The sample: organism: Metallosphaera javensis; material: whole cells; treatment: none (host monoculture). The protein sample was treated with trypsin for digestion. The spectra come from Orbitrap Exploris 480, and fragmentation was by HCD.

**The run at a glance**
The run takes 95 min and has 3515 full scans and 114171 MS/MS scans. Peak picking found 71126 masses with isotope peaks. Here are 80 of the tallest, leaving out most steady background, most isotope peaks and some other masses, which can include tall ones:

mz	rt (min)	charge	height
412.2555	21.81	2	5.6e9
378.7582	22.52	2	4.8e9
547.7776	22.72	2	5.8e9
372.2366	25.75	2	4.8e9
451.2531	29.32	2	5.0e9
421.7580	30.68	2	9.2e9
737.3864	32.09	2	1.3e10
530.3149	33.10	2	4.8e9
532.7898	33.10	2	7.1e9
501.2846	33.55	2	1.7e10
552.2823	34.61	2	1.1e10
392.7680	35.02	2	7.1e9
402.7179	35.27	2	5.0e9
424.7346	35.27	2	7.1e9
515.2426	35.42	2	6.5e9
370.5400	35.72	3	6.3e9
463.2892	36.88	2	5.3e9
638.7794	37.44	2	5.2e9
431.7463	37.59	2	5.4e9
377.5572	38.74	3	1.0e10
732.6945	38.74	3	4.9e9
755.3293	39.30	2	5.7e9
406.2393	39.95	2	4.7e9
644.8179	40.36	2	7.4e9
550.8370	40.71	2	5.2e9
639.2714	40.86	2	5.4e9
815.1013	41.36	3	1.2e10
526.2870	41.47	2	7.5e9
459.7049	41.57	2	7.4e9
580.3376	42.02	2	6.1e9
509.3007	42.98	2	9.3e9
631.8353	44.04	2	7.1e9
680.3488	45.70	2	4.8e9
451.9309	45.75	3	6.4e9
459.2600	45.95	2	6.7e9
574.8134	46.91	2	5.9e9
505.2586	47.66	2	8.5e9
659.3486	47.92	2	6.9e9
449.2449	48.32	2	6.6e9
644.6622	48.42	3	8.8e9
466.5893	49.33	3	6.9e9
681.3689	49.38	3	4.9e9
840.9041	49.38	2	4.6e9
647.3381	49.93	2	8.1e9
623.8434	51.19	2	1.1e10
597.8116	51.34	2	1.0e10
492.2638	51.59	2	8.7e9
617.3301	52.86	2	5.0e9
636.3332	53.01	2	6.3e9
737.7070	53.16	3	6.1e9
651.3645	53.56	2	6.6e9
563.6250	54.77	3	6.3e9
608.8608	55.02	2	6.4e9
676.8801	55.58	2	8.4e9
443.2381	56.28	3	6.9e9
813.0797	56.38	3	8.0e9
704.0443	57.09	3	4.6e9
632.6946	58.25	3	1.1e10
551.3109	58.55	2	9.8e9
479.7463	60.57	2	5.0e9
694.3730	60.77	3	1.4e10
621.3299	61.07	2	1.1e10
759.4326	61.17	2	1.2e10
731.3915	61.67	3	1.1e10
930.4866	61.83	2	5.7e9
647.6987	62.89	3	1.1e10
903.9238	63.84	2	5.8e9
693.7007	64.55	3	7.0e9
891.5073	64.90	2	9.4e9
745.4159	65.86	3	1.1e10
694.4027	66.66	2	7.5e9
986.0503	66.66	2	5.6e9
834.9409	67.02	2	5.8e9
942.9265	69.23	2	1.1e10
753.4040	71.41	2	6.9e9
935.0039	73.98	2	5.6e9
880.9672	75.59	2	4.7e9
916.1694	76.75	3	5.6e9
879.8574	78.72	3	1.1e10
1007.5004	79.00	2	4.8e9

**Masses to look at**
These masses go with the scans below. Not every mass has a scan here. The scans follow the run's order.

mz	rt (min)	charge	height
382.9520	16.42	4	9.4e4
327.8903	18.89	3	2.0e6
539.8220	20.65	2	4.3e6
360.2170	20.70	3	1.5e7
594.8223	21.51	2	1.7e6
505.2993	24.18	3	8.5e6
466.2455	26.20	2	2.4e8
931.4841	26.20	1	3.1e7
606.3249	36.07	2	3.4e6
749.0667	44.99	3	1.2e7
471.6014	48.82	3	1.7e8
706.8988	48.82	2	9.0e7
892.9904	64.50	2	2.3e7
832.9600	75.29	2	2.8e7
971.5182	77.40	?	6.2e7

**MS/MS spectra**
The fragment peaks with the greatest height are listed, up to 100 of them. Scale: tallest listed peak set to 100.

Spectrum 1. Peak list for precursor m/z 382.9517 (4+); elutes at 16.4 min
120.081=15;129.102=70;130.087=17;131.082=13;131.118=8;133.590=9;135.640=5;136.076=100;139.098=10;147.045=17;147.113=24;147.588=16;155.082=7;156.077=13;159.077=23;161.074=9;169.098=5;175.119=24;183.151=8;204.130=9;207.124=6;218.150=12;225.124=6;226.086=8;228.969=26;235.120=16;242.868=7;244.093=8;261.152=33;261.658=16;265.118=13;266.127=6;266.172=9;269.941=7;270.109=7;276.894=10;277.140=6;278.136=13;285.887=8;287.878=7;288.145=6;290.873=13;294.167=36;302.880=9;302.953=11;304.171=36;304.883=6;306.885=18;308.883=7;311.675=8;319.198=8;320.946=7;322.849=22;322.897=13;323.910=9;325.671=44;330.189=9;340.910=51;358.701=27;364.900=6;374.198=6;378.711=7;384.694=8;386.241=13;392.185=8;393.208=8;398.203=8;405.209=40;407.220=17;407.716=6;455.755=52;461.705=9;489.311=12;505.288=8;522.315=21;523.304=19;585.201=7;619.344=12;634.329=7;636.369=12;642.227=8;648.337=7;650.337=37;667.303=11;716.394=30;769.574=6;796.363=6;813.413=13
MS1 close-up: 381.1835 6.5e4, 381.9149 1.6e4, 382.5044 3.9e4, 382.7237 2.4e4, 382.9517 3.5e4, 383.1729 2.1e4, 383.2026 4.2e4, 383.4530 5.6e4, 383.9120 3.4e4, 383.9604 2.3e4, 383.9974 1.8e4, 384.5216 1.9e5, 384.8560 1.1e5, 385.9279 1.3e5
Fragment ions: 147.113 is y1 +K, 218.150 is y2 +A, 319.198 is y3 +T, 619.344 is y6 +GDK, 716.394 is y7 +P, 358.701 is y7²⁺, 294.167 is b2 +RH, 147.588 is b2²⁺, 204.130 is b3²⁺ +L, 261.152 is b4²⁺ +N, 650.337 is b5 +E, 325.671 is b5²⁺, 129.102 is y1-H2O, 130.087 is y1-NH3, 277.140 is b2-NH3, 398.203 is b6-H2O²⁺, 266.172 is a2, 270.109 is int. PGD, 136.076 is immonium Y
Peptide call: RHLNEYPGDKTAK (0.99)

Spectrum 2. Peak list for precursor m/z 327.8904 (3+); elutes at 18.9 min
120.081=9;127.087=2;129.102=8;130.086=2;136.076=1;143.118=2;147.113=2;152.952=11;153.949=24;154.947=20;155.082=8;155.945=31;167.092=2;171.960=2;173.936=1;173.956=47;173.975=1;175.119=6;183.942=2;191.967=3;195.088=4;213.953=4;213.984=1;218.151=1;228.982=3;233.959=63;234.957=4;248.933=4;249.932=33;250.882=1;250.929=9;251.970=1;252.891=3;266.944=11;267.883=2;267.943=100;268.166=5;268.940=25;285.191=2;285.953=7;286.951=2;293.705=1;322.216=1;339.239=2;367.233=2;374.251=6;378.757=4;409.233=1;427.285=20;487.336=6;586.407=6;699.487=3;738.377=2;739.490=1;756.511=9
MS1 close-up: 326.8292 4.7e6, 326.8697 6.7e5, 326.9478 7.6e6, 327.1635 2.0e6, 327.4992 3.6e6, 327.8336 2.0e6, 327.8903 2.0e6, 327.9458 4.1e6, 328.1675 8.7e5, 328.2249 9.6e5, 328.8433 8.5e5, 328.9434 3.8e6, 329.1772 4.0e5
Fragment ions: 175.119 is y1 +R, 374.251 is y3 +GK(me), 487.336 is y4 +I, 586.407 is y5 +V, 293.705 is y5²⁺, 699.487 is y6 +L, 756.511 is y7 +G, 378.757 is y7²⁺, 427.285 is y8²⁺ +P, 285.191 is y5-NH3²⁺, 322.216 is prec-NH3³⁺
Peptide call: KPGLVIGK(me)R (0.40)

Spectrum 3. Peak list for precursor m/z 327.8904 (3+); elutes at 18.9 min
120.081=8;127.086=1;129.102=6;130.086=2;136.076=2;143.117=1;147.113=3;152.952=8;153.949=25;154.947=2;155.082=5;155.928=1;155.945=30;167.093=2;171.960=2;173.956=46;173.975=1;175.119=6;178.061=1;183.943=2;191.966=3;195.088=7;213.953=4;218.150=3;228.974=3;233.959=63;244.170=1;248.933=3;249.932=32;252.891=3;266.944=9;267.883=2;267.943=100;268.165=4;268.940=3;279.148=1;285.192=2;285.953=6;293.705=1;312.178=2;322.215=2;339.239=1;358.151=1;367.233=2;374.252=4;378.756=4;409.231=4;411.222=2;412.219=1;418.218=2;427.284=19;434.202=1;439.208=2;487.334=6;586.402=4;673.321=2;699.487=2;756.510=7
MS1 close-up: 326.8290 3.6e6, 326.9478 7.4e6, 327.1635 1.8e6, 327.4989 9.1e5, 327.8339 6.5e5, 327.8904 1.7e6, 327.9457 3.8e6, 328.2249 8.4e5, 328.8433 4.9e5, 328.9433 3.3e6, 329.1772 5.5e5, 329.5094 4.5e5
Fragment ions: 175.119 is y1 +R, 374.252 is y3 +GK(me), 487.334 is y4 +I, 244.170 is y4²⁺, 586.402 is y5 +V, 293.705 is y5²⁺, 699.487 is y6 +L, 756.510 is y7 +G, 378.756 is y7²⁺, 427.284 is y8²⁺ +P, 285.192 is y5-NH3²⁺, 322.215 is prec-NH3³⁺
Peptide call: KPGLVIGK(me)R (0.40)

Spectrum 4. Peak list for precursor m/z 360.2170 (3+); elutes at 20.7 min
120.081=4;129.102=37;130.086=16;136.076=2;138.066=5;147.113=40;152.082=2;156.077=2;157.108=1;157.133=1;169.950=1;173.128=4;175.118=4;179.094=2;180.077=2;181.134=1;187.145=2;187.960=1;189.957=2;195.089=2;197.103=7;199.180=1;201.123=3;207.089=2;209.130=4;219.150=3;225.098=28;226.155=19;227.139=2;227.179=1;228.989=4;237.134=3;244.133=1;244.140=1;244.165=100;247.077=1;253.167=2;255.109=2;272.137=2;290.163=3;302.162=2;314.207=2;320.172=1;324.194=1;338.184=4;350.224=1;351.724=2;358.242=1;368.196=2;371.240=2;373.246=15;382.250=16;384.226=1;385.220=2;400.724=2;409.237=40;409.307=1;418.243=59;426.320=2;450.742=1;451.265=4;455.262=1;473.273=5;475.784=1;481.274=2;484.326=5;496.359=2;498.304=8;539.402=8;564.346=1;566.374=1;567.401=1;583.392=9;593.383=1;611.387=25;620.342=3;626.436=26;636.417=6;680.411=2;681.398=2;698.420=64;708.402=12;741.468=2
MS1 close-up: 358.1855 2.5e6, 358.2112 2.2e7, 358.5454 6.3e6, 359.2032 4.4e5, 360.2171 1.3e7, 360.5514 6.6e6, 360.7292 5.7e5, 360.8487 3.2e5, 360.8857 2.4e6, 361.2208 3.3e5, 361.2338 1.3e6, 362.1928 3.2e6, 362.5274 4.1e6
Fragment ions: 147.113 is y1 +K, 244.165 is y2 +P, 741.468 is y6, 371.240 is y6²⁺, 225.098 is b2 +HS, 338.184 is b3 +I, 451.265 is b4 +I, 564.346 is b5 +L, 418.243 is b7²⁺ +RD, 129.102 is y1-H2O, 130.086 is y1-NH3, 226.155 is y2-H2O, 227.139 is y2-NH3, 207.089 is b2-H2O, 320.172 is b3-H2O, 351.724 is b6-H2O²⁺, 409.237 is b7-H2O²⁺, 197.103 is a2, 173.128 is int. SI-CO, 201.123 is int. SI, 244.140 is int. RD-CO, 272.137 is int. RD, 314.207 is int. SII, 385.220 is int. LRD, 496.359 is int. IILR, 498.304 is int. ILRD
Peptide call: HSIILRDPK (0.99)

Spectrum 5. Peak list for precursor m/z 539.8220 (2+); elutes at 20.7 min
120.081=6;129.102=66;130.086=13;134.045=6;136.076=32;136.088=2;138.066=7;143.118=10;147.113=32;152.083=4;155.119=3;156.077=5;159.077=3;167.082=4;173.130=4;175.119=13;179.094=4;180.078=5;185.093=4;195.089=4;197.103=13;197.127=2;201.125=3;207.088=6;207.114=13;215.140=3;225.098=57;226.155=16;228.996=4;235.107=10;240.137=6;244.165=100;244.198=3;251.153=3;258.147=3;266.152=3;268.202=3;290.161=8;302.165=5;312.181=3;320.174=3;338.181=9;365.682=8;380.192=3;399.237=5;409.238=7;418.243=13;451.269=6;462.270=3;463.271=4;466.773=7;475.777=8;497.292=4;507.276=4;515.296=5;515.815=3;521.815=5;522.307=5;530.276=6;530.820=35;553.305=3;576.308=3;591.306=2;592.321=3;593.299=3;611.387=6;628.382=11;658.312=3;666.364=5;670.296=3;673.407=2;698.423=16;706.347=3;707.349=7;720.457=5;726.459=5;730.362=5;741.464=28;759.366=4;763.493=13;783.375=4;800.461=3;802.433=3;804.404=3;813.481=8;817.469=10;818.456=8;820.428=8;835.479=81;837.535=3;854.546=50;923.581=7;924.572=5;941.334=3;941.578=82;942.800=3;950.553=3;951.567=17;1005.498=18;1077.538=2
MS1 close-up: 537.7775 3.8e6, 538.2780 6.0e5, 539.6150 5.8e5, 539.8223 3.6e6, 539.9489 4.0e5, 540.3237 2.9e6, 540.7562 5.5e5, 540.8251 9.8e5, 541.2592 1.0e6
The same neutral mass as scan 4, in a different charge state and at about the same time. The peaks in common include that scan's b2, b3, b4, b7²⁺, y1, y2 and y6.
Fragment ions: 147.113 is y1 +K, 244.165 is y2 +P, 515.296 is y4 +RD, 258.147 is y4²⁺, 628.382 is y5 +L, 741.464 is y6 +I, 854.546 is y7 +I, 941.578 is y8 +S, 225.098 is b2 +HS, 338.181 is b3 +I, 451.269 is b4 +I, 720.457 is b6 +LR, 835.479 is b7 +D, 418.243 is b7²⁺, 466.773 is b8²⁺ +P, 129.102 is y1-H2O, 130.086 is y1-NH3, 226.155 is y2-H2O, 497.292 is y4-H2O, 837.535 is y7-NH3, 923.581 is y8-H2O, 207.088 is b2-H2O, 320.174 is b3-H2O, 817.469 is b7-H2O, 818.456 is b7-NH3, 409.238 is b7-H2O²⁺, 197.103 is a2, 530.820 is prec-H2O²⁺, 173.130 is int. SI-CO, 201.125 is int. SI
Peptide call: HSIILRDPK (0.99)

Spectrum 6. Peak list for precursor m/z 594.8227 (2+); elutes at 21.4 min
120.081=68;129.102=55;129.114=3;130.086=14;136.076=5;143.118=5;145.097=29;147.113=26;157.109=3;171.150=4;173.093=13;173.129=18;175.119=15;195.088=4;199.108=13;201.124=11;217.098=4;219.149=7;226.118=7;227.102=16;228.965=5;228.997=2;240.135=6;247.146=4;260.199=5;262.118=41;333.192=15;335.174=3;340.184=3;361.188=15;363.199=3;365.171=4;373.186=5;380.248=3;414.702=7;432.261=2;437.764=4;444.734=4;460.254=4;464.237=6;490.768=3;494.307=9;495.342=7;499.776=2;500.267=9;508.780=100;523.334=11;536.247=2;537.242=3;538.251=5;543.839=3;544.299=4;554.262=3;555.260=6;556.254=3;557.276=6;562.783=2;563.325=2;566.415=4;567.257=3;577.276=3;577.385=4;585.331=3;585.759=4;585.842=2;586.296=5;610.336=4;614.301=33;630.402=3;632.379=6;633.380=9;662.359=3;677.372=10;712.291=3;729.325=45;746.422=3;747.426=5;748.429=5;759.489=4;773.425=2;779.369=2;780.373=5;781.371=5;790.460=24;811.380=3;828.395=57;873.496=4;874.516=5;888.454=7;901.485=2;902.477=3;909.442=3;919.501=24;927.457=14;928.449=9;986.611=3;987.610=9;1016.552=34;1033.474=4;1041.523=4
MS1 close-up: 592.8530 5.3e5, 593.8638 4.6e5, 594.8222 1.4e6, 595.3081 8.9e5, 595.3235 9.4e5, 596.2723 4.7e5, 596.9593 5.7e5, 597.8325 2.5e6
Fragment ions: 147.113 is y1 +K, 563.325 is y4 +RPY, 677.372 is y5 +N, 790.460 is y6 +L, 919.501 is y7 +E, 460.254 is y7²⁺, 1016.552 is y8 +P, 508.780 is y8²⁺, 544.299 is y9²⁺ +A, 173.093 is b2 +TA, 129.102 is y1-H2O, 130.086 is y1-NH3, 773.425 is y6-NH3, 901.485 is y7-H2O, 902.477 is y7-NH3, 499.776 is y8-H2O²⁺, 500.267 is y8-NH3²⁺, 145.097 is a2, 340.184 is int. PEL, 610.336 is int. PELNR, 129.114 is immonium R, 136.076 is immonium Y
Peptide call: TAPELNRPYK (0.98)

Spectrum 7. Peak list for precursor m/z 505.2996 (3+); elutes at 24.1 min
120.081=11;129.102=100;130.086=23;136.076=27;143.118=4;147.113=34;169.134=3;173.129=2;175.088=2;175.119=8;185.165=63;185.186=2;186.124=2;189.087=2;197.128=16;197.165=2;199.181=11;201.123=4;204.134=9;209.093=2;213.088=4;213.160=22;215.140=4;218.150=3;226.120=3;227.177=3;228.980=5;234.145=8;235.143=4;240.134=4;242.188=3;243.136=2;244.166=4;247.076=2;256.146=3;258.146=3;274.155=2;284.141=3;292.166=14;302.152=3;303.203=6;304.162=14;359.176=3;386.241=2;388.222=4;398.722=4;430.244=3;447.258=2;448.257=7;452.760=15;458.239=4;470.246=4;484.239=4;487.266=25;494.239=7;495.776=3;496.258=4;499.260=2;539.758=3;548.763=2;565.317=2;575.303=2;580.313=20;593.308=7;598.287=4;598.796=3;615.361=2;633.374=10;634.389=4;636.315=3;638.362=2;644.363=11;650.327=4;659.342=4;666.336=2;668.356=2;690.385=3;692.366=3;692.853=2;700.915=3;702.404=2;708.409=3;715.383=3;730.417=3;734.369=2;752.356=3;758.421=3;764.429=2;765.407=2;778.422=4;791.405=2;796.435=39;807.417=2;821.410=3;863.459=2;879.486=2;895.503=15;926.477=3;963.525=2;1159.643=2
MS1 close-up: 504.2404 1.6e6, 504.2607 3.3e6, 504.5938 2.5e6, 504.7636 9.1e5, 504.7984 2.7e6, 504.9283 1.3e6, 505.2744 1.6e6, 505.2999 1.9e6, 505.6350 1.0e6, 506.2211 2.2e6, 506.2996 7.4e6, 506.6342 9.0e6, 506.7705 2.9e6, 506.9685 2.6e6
Fragment ions: 147.113 is y1 +K, 234.145 is y2 +S, 580.313 is y10²⁺, 644.363 is y11²⁺ +K, 700.915 is y12²⁺ +L, 227.177 is b2 +LL, 129.102 is y1-H2O, 130.086 is y1-NH3, 169.134 is b3-H2O²⁺, 218.150 is b4-NH3²⁺, 199.181 is a2
Peptide call: LLKPVK(me)ISEEESK (0.20); else LLKPVKISE(me)EESK (0.05); else LLKPVKISEE(me)ESK (0.05); else LLKPVKISEEE(me)SK (0.05)

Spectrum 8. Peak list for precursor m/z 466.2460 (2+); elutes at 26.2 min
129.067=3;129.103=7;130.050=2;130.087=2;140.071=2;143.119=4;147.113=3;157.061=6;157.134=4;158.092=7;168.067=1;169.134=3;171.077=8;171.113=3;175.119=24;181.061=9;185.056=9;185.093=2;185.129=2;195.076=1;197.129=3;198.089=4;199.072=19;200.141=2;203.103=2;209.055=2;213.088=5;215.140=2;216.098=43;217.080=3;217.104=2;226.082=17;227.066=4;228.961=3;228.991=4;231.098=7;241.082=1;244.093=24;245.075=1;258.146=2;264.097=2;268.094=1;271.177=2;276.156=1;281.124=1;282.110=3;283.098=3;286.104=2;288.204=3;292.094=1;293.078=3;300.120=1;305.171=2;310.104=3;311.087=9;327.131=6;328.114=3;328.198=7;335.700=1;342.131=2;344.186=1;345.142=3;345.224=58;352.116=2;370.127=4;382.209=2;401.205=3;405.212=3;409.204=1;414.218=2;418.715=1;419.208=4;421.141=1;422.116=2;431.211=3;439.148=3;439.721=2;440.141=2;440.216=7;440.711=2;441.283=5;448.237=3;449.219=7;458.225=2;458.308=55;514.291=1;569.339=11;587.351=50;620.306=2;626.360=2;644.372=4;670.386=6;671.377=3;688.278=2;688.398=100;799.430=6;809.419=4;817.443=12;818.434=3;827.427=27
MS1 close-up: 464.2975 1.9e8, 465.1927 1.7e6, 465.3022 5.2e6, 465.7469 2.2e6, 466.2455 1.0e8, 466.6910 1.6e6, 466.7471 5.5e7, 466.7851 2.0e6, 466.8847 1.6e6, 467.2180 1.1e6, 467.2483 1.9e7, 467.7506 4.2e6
Fragment ions: 175.119 is y1 +R, 288.204 is y2 +I, 345.224 is y3 +G, 458.308 is y4 +I, 587.351 is y5 +E, 688.398 is y6 +T, 817.443 is y7 +E, 244.093 is b2 +NE, 345.142 is b3 +T, 158.092 is y1-NH3, 271.177 is y2-NH3, 328.198 is y3-NH3, 441.283 is y4-NH3, 569.339 is y5-H2O, 670.386 is y6-H2O, 671.377 is y6-NH3, 335.700 is y6-H2O²⁺, 799.430 is y7-H2O, 226.082 is b2-H2O, 227.066 is b2-NH3, 327.131 is b3-H2O, 328.114 is b3-NH3, 216.098 is a2, 143.119 is int. IG-CO, 171.113 is int. IG, 203.103 is int. ET-CO, 213.088 is int. ET-H2O, 231.098 is int. ET, 401.205 is int. TEIG, 217.104 is a2 isotope
Peptide call: NETEIGIR (0.99)

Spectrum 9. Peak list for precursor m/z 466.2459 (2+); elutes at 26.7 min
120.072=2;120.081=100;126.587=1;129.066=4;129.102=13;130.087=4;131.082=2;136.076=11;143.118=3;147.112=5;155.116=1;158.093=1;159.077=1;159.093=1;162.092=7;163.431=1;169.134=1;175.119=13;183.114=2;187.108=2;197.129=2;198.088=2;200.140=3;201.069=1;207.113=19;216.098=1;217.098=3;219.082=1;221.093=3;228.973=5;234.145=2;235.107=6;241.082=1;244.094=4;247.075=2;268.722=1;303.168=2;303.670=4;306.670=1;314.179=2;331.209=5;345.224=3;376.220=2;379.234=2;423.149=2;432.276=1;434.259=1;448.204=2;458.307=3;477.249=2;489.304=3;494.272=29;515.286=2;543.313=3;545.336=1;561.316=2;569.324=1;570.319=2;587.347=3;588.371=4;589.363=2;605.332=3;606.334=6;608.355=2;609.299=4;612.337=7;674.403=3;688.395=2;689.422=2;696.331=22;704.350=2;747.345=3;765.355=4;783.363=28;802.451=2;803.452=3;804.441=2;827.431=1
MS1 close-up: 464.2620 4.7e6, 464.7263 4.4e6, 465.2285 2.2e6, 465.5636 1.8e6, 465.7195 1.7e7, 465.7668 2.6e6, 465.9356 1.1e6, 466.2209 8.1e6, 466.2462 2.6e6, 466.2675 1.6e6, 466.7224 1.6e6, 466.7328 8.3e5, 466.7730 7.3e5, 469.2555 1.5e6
The same precursor as scan 8. The peaks in common include that scan's b2, y1, y3, y4, y5 and y6.
Fragment ions: 175.119 is y1 +R, 345.224 is y3 +GI, 458.307 is y4 +I, 587.347 is y5 +E, 688.395 is y6 +T, 244.094 is b2 +NE, 158.093 is y1-NH3, 570.319 is y5-NH3, 216.098 is a2
Peptide call: NETEIGIR (0.90)
Apparently also in the isolation window: FSSDYGVR (2+, m/z 465.72): 235.107 is b2, 331.209 is y3, 494.272 is y4, 609.299 is y5, 696.331 is y6, 783.363 is y7

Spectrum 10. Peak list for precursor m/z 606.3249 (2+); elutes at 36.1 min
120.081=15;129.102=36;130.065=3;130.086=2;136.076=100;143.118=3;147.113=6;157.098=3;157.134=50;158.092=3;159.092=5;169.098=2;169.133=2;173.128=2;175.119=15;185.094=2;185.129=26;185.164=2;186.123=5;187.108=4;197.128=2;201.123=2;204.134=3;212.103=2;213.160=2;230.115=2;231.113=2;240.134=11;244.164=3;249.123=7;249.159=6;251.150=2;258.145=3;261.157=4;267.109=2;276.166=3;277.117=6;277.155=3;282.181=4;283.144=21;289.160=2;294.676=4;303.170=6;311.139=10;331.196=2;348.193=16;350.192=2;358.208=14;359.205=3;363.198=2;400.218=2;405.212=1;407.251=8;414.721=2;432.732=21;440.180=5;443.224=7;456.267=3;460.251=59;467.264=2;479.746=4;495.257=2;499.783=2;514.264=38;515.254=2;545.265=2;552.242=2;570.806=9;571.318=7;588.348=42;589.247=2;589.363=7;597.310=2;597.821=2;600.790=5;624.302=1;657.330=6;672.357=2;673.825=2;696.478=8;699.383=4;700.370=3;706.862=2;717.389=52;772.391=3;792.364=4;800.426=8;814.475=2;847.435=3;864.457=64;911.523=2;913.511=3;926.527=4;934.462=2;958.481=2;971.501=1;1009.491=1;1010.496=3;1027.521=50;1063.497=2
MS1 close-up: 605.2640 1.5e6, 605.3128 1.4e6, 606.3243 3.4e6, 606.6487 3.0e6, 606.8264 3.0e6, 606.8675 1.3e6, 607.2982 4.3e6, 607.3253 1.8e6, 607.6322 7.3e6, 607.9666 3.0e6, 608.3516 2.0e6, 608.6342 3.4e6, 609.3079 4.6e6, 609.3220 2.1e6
Fragment ions: 175.119 is y1 +R, 276.166 is y2 +T, 363.198 is y3 +S, 460.251 is y4 +P, 588.348 is y5 +K, 294.676 is y5²⁺, 717.389 is y6 +E, 864.457 is y7 +F, 432.732 is y7²⁺, 1027.521 is y8 +Y, 514.264 is y8²⁺, 570.806 is y9²⁺ +L, 185.129 is b2 +AL, 348.193 is b3 +Y, 495.257 is b4 +F, 624.302 is b5 +E, 158.092 is y1-NH3, 443.224 is y4-NH3, 571.318 is y5-NH3, 699.383 is y6-H2O, 350.192 is y6-H2O²⁺, 847.435 is y7-NH3, 1010.496 is y8-NH3, 157.134 is a2, 467.264 is a4, 157.098 is int. PS-CO, 185.094 is int. PS, 240.134 is int. EK-H2O, 249.123 is int. FE-CO, 249.159 is int. LY-CO, 258.145 is int. EK, 277.117 is int. FE, 277.155 is int. LY, 283.144 is int. YF-CO, 311.139 is int. YF, 405.212 is int. FEK, 440.180 is int. YFE, 120.081 is immonium F, 136.076 is immonium Y
Peptide call: ALYFEKPSTR (0.99)

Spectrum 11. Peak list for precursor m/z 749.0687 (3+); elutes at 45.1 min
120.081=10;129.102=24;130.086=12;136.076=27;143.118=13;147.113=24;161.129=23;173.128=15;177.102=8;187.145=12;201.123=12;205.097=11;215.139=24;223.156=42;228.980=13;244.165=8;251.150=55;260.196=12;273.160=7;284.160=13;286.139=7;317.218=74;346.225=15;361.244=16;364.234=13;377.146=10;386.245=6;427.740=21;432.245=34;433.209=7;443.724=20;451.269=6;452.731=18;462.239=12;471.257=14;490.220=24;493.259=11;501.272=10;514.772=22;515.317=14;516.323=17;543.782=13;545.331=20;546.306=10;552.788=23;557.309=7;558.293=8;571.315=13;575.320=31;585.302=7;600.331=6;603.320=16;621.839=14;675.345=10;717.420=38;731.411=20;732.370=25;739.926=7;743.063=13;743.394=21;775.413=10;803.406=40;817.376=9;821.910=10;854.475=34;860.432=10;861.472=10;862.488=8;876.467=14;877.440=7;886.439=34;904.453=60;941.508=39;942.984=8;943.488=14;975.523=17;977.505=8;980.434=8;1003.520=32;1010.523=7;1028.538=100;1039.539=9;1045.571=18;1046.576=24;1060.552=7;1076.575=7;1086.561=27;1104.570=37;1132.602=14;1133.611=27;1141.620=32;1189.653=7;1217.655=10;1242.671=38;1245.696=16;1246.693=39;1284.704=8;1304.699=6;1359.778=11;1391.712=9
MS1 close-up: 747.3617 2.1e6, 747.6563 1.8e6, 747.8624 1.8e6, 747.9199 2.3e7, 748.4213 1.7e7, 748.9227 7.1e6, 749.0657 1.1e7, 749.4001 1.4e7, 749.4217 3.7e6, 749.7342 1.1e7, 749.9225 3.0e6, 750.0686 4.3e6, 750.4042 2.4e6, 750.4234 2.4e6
Fragment ions: 147.113 is y1 +K, 260.196 is y2 +L, 361.244 is y3 +T, 717.420 is y6 +NLE, 854.475 is y7 +H, 427.740 is y7²⁺, 941.508 is y8 +S, 471.257 is y8²⁺, 1028.538 is y9 +S, 514.772 is y9²⁺, 1141.620 is y10 +I, 571.315 is y10²⁺, 1242.671 is y11 +T, 621.839 is y11²⁺, 546.306 is b4, 675.345 is b5 +E, 732.370 is b6 +G, 803.406 is b7 +A, 501.272 is b9²⁺ +VV, 129.102 is y1-H2O, 130.086 is y1-NH3, 1010.523 is y9-H2O, 1284.704 is b12-H2O, 775.413 is a7, 120.081 is immonium F
Peptide call: RFLEEGAVVTISSHNLETLK picked at isotope +2 (0.90)

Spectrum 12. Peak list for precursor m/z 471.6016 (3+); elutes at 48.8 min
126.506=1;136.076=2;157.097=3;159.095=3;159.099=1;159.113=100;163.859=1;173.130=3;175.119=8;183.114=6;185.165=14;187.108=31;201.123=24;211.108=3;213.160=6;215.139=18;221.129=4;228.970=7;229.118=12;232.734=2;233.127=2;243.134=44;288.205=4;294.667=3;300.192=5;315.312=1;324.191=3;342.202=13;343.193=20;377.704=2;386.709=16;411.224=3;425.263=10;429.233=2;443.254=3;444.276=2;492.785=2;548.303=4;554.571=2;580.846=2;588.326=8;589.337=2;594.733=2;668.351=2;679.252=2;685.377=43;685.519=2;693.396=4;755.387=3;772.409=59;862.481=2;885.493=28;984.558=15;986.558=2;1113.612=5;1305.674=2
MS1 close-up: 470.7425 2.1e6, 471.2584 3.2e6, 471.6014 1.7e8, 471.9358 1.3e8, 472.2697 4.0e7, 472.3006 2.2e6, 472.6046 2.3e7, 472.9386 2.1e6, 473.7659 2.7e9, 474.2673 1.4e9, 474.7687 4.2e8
Fragment ions: 175.119 is y1 +R, 288.205 is y2 +L, 425.263 is y3 +H, 588.326 is y4 +Y, 294.667 is y4²⁺, 685.377 is y5 +P, 343.193 is y5²⁺, 772.409 is y6 +S, 386.709 is y6²⁺, 885.493 is y7 +I, 443.254 is y7²⁺, 984.558 is y8 +V, 492.785 is y8²⁺, 1113.612 is y9 +E, 187.108 is b2 +SV, 300.192 is b3 +I, 429.233 is b4 +E, 668.351 is y5-NH3, 755.387 is y6-NH3, 377.704 is y6-H2O²⁺, 548.303 is y9-H2O²⁺, 411.224 is b4-H2O, 159.113 is a2, 173.130 is int. IS-CO, 183.114 is int. IS-H2O, 185.165 is int. VI-CO, 201.123 is int. IS, 211.108 is int. EV-H2O, 213.160 is int. VI, 215.139 is int. IE-CO, 229.118 is int. EV, 243.134 is int. IE, 324.191 is int. VIE-H2O, 342.202 is int. VIE, 136.076 is immonium Y
Peptide call: SVIEVISPYHLR (0.99)

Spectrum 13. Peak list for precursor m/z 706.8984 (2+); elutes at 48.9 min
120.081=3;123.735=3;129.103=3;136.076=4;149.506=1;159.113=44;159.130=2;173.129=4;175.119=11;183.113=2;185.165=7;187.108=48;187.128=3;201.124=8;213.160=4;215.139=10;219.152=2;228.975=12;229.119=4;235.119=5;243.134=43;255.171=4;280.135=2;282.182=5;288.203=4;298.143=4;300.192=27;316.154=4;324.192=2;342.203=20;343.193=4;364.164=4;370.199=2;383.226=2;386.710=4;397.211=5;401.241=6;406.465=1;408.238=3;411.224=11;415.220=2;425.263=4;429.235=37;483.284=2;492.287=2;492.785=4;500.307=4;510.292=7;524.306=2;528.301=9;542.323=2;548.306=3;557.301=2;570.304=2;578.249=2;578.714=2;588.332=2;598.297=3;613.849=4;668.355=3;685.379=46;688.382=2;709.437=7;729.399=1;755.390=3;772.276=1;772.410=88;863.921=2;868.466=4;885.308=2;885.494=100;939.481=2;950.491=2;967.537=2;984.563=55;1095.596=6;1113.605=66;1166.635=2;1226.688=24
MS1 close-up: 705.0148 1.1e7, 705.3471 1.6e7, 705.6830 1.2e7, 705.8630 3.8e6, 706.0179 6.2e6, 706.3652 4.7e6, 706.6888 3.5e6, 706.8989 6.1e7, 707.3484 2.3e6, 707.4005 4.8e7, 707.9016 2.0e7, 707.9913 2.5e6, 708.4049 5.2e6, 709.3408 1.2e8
The same neutral mass as scan 12, in a different charge state and at about the same time. The peaks in common include that scan's y3, y5, y6, y6²⁺, y7, y8, y8²⁺ and y9.
Fragment ions: 175.119 is y1 +R, 288.203 is y2 +L, 425.263 is y3 +H, 685.379 is y5 +PY, 772.410 is y6 +S, 386.710 is y6²⁺, 885.494 is y7 +I, 984.563 is y8 +V, 492.785 is y8²⁺, 1113.605 is y9 +E, 557.301 is y9²⁺, 1226.688 is y10 +I, 613.849 is y10²⁺, 187.108 is b2 +SV, 300.192 is b3 +I, 429.235 is b4 +E, 528.301 is b5 +V, 408.238 is y3-NH3, 668.355 is y5-NH3, 755.390 is y6-NH3, 868.466 is y7-NH3, 967.537 is y8-NH3, 1095.596 is y9-H2O, 548.306 is y9-H2O²⁺, 282.182 is b3-H2O, 411.224 is b4-H2O, 510.292 is b5-H2O, 159.113 is a2, 401.241 is a4, 500.307 is a5, 173.129 is int. IS-CO, 183.113 is int. IS-H2O, 185.165 is int. VI-CO, 201.124 is int. IS, 213.160 is int. VI, 215.139 is int. IE-CO, 229.119 is int. EV, 243.134 is int. IE, 324.192 is int. VIE-H2O, 342.203 is int. VIE, 136.076 is immonium Y
Peptide call: SVIEVISPYHLR (0.99)

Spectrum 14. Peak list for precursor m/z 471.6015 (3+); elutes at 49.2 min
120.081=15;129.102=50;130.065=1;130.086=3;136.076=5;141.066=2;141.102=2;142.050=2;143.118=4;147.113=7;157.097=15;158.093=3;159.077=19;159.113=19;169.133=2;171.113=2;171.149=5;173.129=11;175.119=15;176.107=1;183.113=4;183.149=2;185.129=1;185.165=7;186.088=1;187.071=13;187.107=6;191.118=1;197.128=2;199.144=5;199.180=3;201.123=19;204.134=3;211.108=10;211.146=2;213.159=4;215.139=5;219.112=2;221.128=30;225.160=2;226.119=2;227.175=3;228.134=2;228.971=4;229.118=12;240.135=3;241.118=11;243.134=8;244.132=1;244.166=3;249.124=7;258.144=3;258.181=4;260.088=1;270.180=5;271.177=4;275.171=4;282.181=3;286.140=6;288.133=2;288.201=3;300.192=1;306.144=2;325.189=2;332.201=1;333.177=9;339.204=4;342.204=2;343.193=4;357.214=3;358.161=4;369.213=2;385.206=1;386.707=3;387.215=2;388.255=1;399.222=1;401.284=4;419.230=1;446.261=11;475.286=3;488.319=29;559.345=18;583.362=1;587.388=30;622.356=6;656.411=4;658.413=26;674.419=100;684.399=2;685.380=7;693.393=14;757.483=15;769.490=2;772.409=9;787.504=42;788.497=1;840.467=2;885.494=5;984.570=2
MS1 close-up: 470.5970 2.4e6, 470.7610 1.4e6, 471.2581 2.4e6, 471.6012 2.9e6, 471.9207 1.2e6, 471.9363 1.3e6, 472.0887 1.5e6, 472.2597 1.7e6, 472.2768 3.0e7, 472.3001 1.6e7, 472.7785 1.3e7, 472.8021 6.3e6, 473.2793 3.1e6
Same precursor as scan 12 and at about the same time. Recurring here: scan 12's y1, y2, y5, y5²⁺, y6, y6²⁺, y7 and y8.
Fragment ions: 175.119 is y1 +R, 288.201 is y2 +L, 685.380 is y5 +PYH, 343.193 is y5²⁺, 772.409 is y6 +S, 386.707 is y6²⁺, 885.494 is y7 +I, 984.570 is y8 +V, 187.107 is b2 +SV, 300.192 is b3 +I, 158.093 is y1-NH3, 271.177 is y2-NH3, 282.181 is b3-H2O, 159.113 is a2, 136.076 is immonium Y
Peptide call: SVIEVISPYHLR (0.90)
Apparently also in the isolation window: TFAFSLAGK (2+, m/z 471.26): 147.113 is y1, 204.134 is y2, 249.124 is b2, 275.171 is y3, 388.255 is y4, 475.286 is y5, 622.356 is y6, 693.393 is y7, 840.467 is y8

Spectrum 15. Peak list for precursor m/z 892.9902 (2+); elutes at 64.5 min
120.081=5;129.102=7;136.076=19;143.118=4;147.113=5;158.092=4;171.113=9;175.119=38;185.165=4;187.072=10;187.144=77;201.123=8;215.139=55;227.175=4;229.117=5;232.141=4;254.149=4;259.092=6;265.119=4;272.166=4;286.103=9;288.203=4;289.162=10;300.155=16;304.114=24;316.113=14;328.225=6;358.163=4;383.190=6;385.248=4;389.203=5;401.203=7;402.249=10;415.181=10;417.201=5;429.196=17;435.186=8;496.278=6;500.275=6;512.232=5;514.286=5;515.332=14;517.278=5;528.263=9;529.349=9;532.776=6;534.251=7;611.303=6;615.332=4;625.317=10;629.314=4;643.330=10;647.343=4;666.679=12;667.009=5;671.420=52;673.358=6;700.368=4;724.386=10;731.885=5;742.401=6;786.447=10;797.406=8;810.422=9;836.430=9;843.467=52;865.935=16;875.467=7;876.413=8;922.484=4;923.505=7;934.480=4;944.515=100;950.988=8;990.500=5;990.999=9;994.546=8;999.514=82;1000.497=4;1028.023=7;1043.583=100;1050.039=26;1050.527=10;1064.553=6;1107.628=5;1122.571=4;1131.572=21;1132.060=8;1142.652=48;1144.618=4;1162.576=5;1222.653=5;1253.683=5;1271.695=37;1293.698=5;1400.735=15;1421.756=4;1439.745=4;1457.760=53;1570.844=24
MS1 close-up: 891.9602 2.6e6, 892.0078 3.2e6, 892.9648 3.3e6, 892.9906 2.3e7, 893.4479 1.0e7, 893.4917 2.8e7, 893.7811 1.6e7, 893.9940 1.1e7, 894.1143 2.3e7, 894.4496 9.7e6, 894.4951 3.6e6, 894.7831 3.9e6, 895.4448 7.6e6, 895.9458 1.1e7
Fragment ions: 175.119 is y1 +R, 289.162 is y2 +N, 402.249 is y3 +L, 515.332 is y4 +L, 671.420 is y6 +GV, 786.447 is y7 +D, 843.467 is y8 +G, 944.515 is y9 +T, 1043.583 is y10 +V, 1142.652 is y11 +V, 1271.695 is y12 +E, 1400.735 is y13 +E, 1457.760 is y14 +G, 1570.844 is y15 +L, 215.139 is b2 +TI, 328.225 is b3 +L, 385.248 is b4 +G, 514.286 is b5 +E, 643.330 is b6 +E, 742.401 is b7 +V, 158.092 is y1-NH3, 1253.683 is y12-H2O, 1439.745 is y14-H2O, 496.278 is b5-H2O, 625.317 is b6-H2O, 724.386 is b7-H2O, 187.144 is a2, 615.332 is a6, 143.118 is int. LG-CO, 171.113 is int. LG, 187.072 is int. GE, 201.123 is int. VT, 227.175 is int. IL, 229.117 is int. EV, 259.092 is int. EE, 300.155 is int. LGE, 316.113 is int. GEE, 358.163 is int. EEV, 415.181 is int. GEEV, 429.196 is int. LGEE
Peptide call: TILGEEVVTGDGVLLNR (0.99)

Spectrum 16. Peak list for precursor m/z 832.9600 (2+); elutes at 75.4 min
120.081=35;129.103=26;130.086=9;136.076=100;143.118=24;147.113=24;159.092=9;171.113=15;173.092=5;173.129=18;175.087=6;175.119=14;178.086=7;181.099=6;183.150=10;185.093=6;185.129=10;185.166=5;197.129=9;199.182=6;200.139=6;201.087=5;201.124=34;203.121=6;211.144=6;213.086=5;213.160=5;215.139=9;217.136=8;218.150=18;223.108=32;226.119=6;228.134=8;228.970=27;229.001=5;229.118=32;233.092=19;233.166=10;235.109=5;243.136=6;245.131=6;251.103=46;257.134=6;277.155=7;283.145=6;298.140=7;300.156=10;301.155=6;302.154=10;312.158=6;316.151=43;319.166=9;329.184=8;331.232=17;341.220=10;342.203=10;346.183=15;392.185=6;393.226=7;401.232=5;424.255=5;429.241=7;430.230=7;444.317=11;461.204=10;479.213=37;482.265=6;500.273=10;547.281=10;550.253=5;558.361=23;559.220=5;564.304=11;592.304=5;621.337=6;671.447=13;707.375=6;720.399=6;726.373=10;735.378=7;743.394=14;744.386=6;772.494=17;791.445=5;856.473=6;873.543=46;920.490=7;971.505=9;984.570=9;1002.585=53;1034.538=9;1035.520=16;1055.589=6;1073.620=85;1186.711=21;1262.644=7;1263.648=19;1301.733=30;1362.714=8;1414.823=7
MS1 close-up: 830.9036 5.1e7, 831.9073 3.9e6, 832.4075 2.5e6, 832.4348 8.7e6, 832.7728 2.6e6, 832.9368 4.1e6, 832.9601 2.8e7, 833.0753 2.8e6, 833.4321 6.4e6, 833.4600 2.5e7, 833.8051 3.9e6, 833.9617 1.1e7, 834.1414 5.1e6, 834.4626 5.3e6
Fragment ions: 147.113 is y1 +K, 218.150 is y2 +A, 331.232 is y3 +L, 444.317 is y4 +L, 558.361 is y5 +N, 671.447 is y6 +I, 772.494 is y7 +T, 873.543 is y8 +T, 1002.585 is y9 +E, 1073.620 is y10 +A, 1186.711 is y11 +L, 1301.733 is y12 +D, 1414.823 is y13 +L, 251.103 is b2 +YS, 479.213 is b4 +LD, 592.304 is b5 +L, 129.103 is y1-H2O, 130.086 is y1-NH3, 200.139 is y2-H2O, 201.124 is y2-NH3, 984.570 is y9-H2O, 233.092 is b2-H2O, 461.204 is b4-H2O, 223.108 is a2, 564.304 is a5, 173.092 is int. AE-CO, 185.129 is int. LA, 197.129 is int. TI-H2O, 201.087 is int. AE, 215.139 is int. TI, 228.134 is int. IN, 229.118 is int. LD, 298.140 is int. SLD-H2O, 300.156 is int. DLA, 316.151 is int. SLD, 329.184 is int. TIN, 341.220 is int. INL, 342.203 is int. LDL, 430.230 is int. TTIN, 136.076 is immonium Y
Peptide call: YSLDLAETTINLLAK (0.99)
Apparently also in the isolation window: AVMVDIDQAVIDFAR (2+, m/z 831.93): 171.113 is b2, 175.119 is y1, 302.154 is b3, 393.226 is y3, 621.337 is y5, 791.445 is y7, 1262.644 is y11

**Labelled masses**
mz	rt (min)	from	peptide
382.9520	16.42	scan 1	RHLNEYPGDKTAK
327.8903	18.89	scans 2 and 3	KPGLVIGK(me)R (only a guess)
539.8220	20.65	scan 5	HSIILRDPK
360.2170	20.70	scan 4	HSIILRDPK
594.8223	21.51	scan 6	TAPELNRPYK
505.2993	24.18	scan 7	LLKPVK(me)ISEEESK (only a guess)
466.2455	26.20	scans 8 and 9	NETEIGIR
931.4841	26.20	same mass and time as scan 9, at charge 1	NETEIGIR
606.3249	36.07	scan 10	ALYFEKPSTR
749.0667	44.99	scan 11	RFLEEGAVVTISSHNLETLK picked at isotope +2
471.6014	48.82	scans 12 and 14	SVIEVISPYHLR
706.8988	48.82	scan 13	SVIEVISPYHLR
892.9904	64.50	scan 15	TILGEEVVTGDGVLLNR
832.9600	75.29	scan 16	YSLDLAETTINLLAK
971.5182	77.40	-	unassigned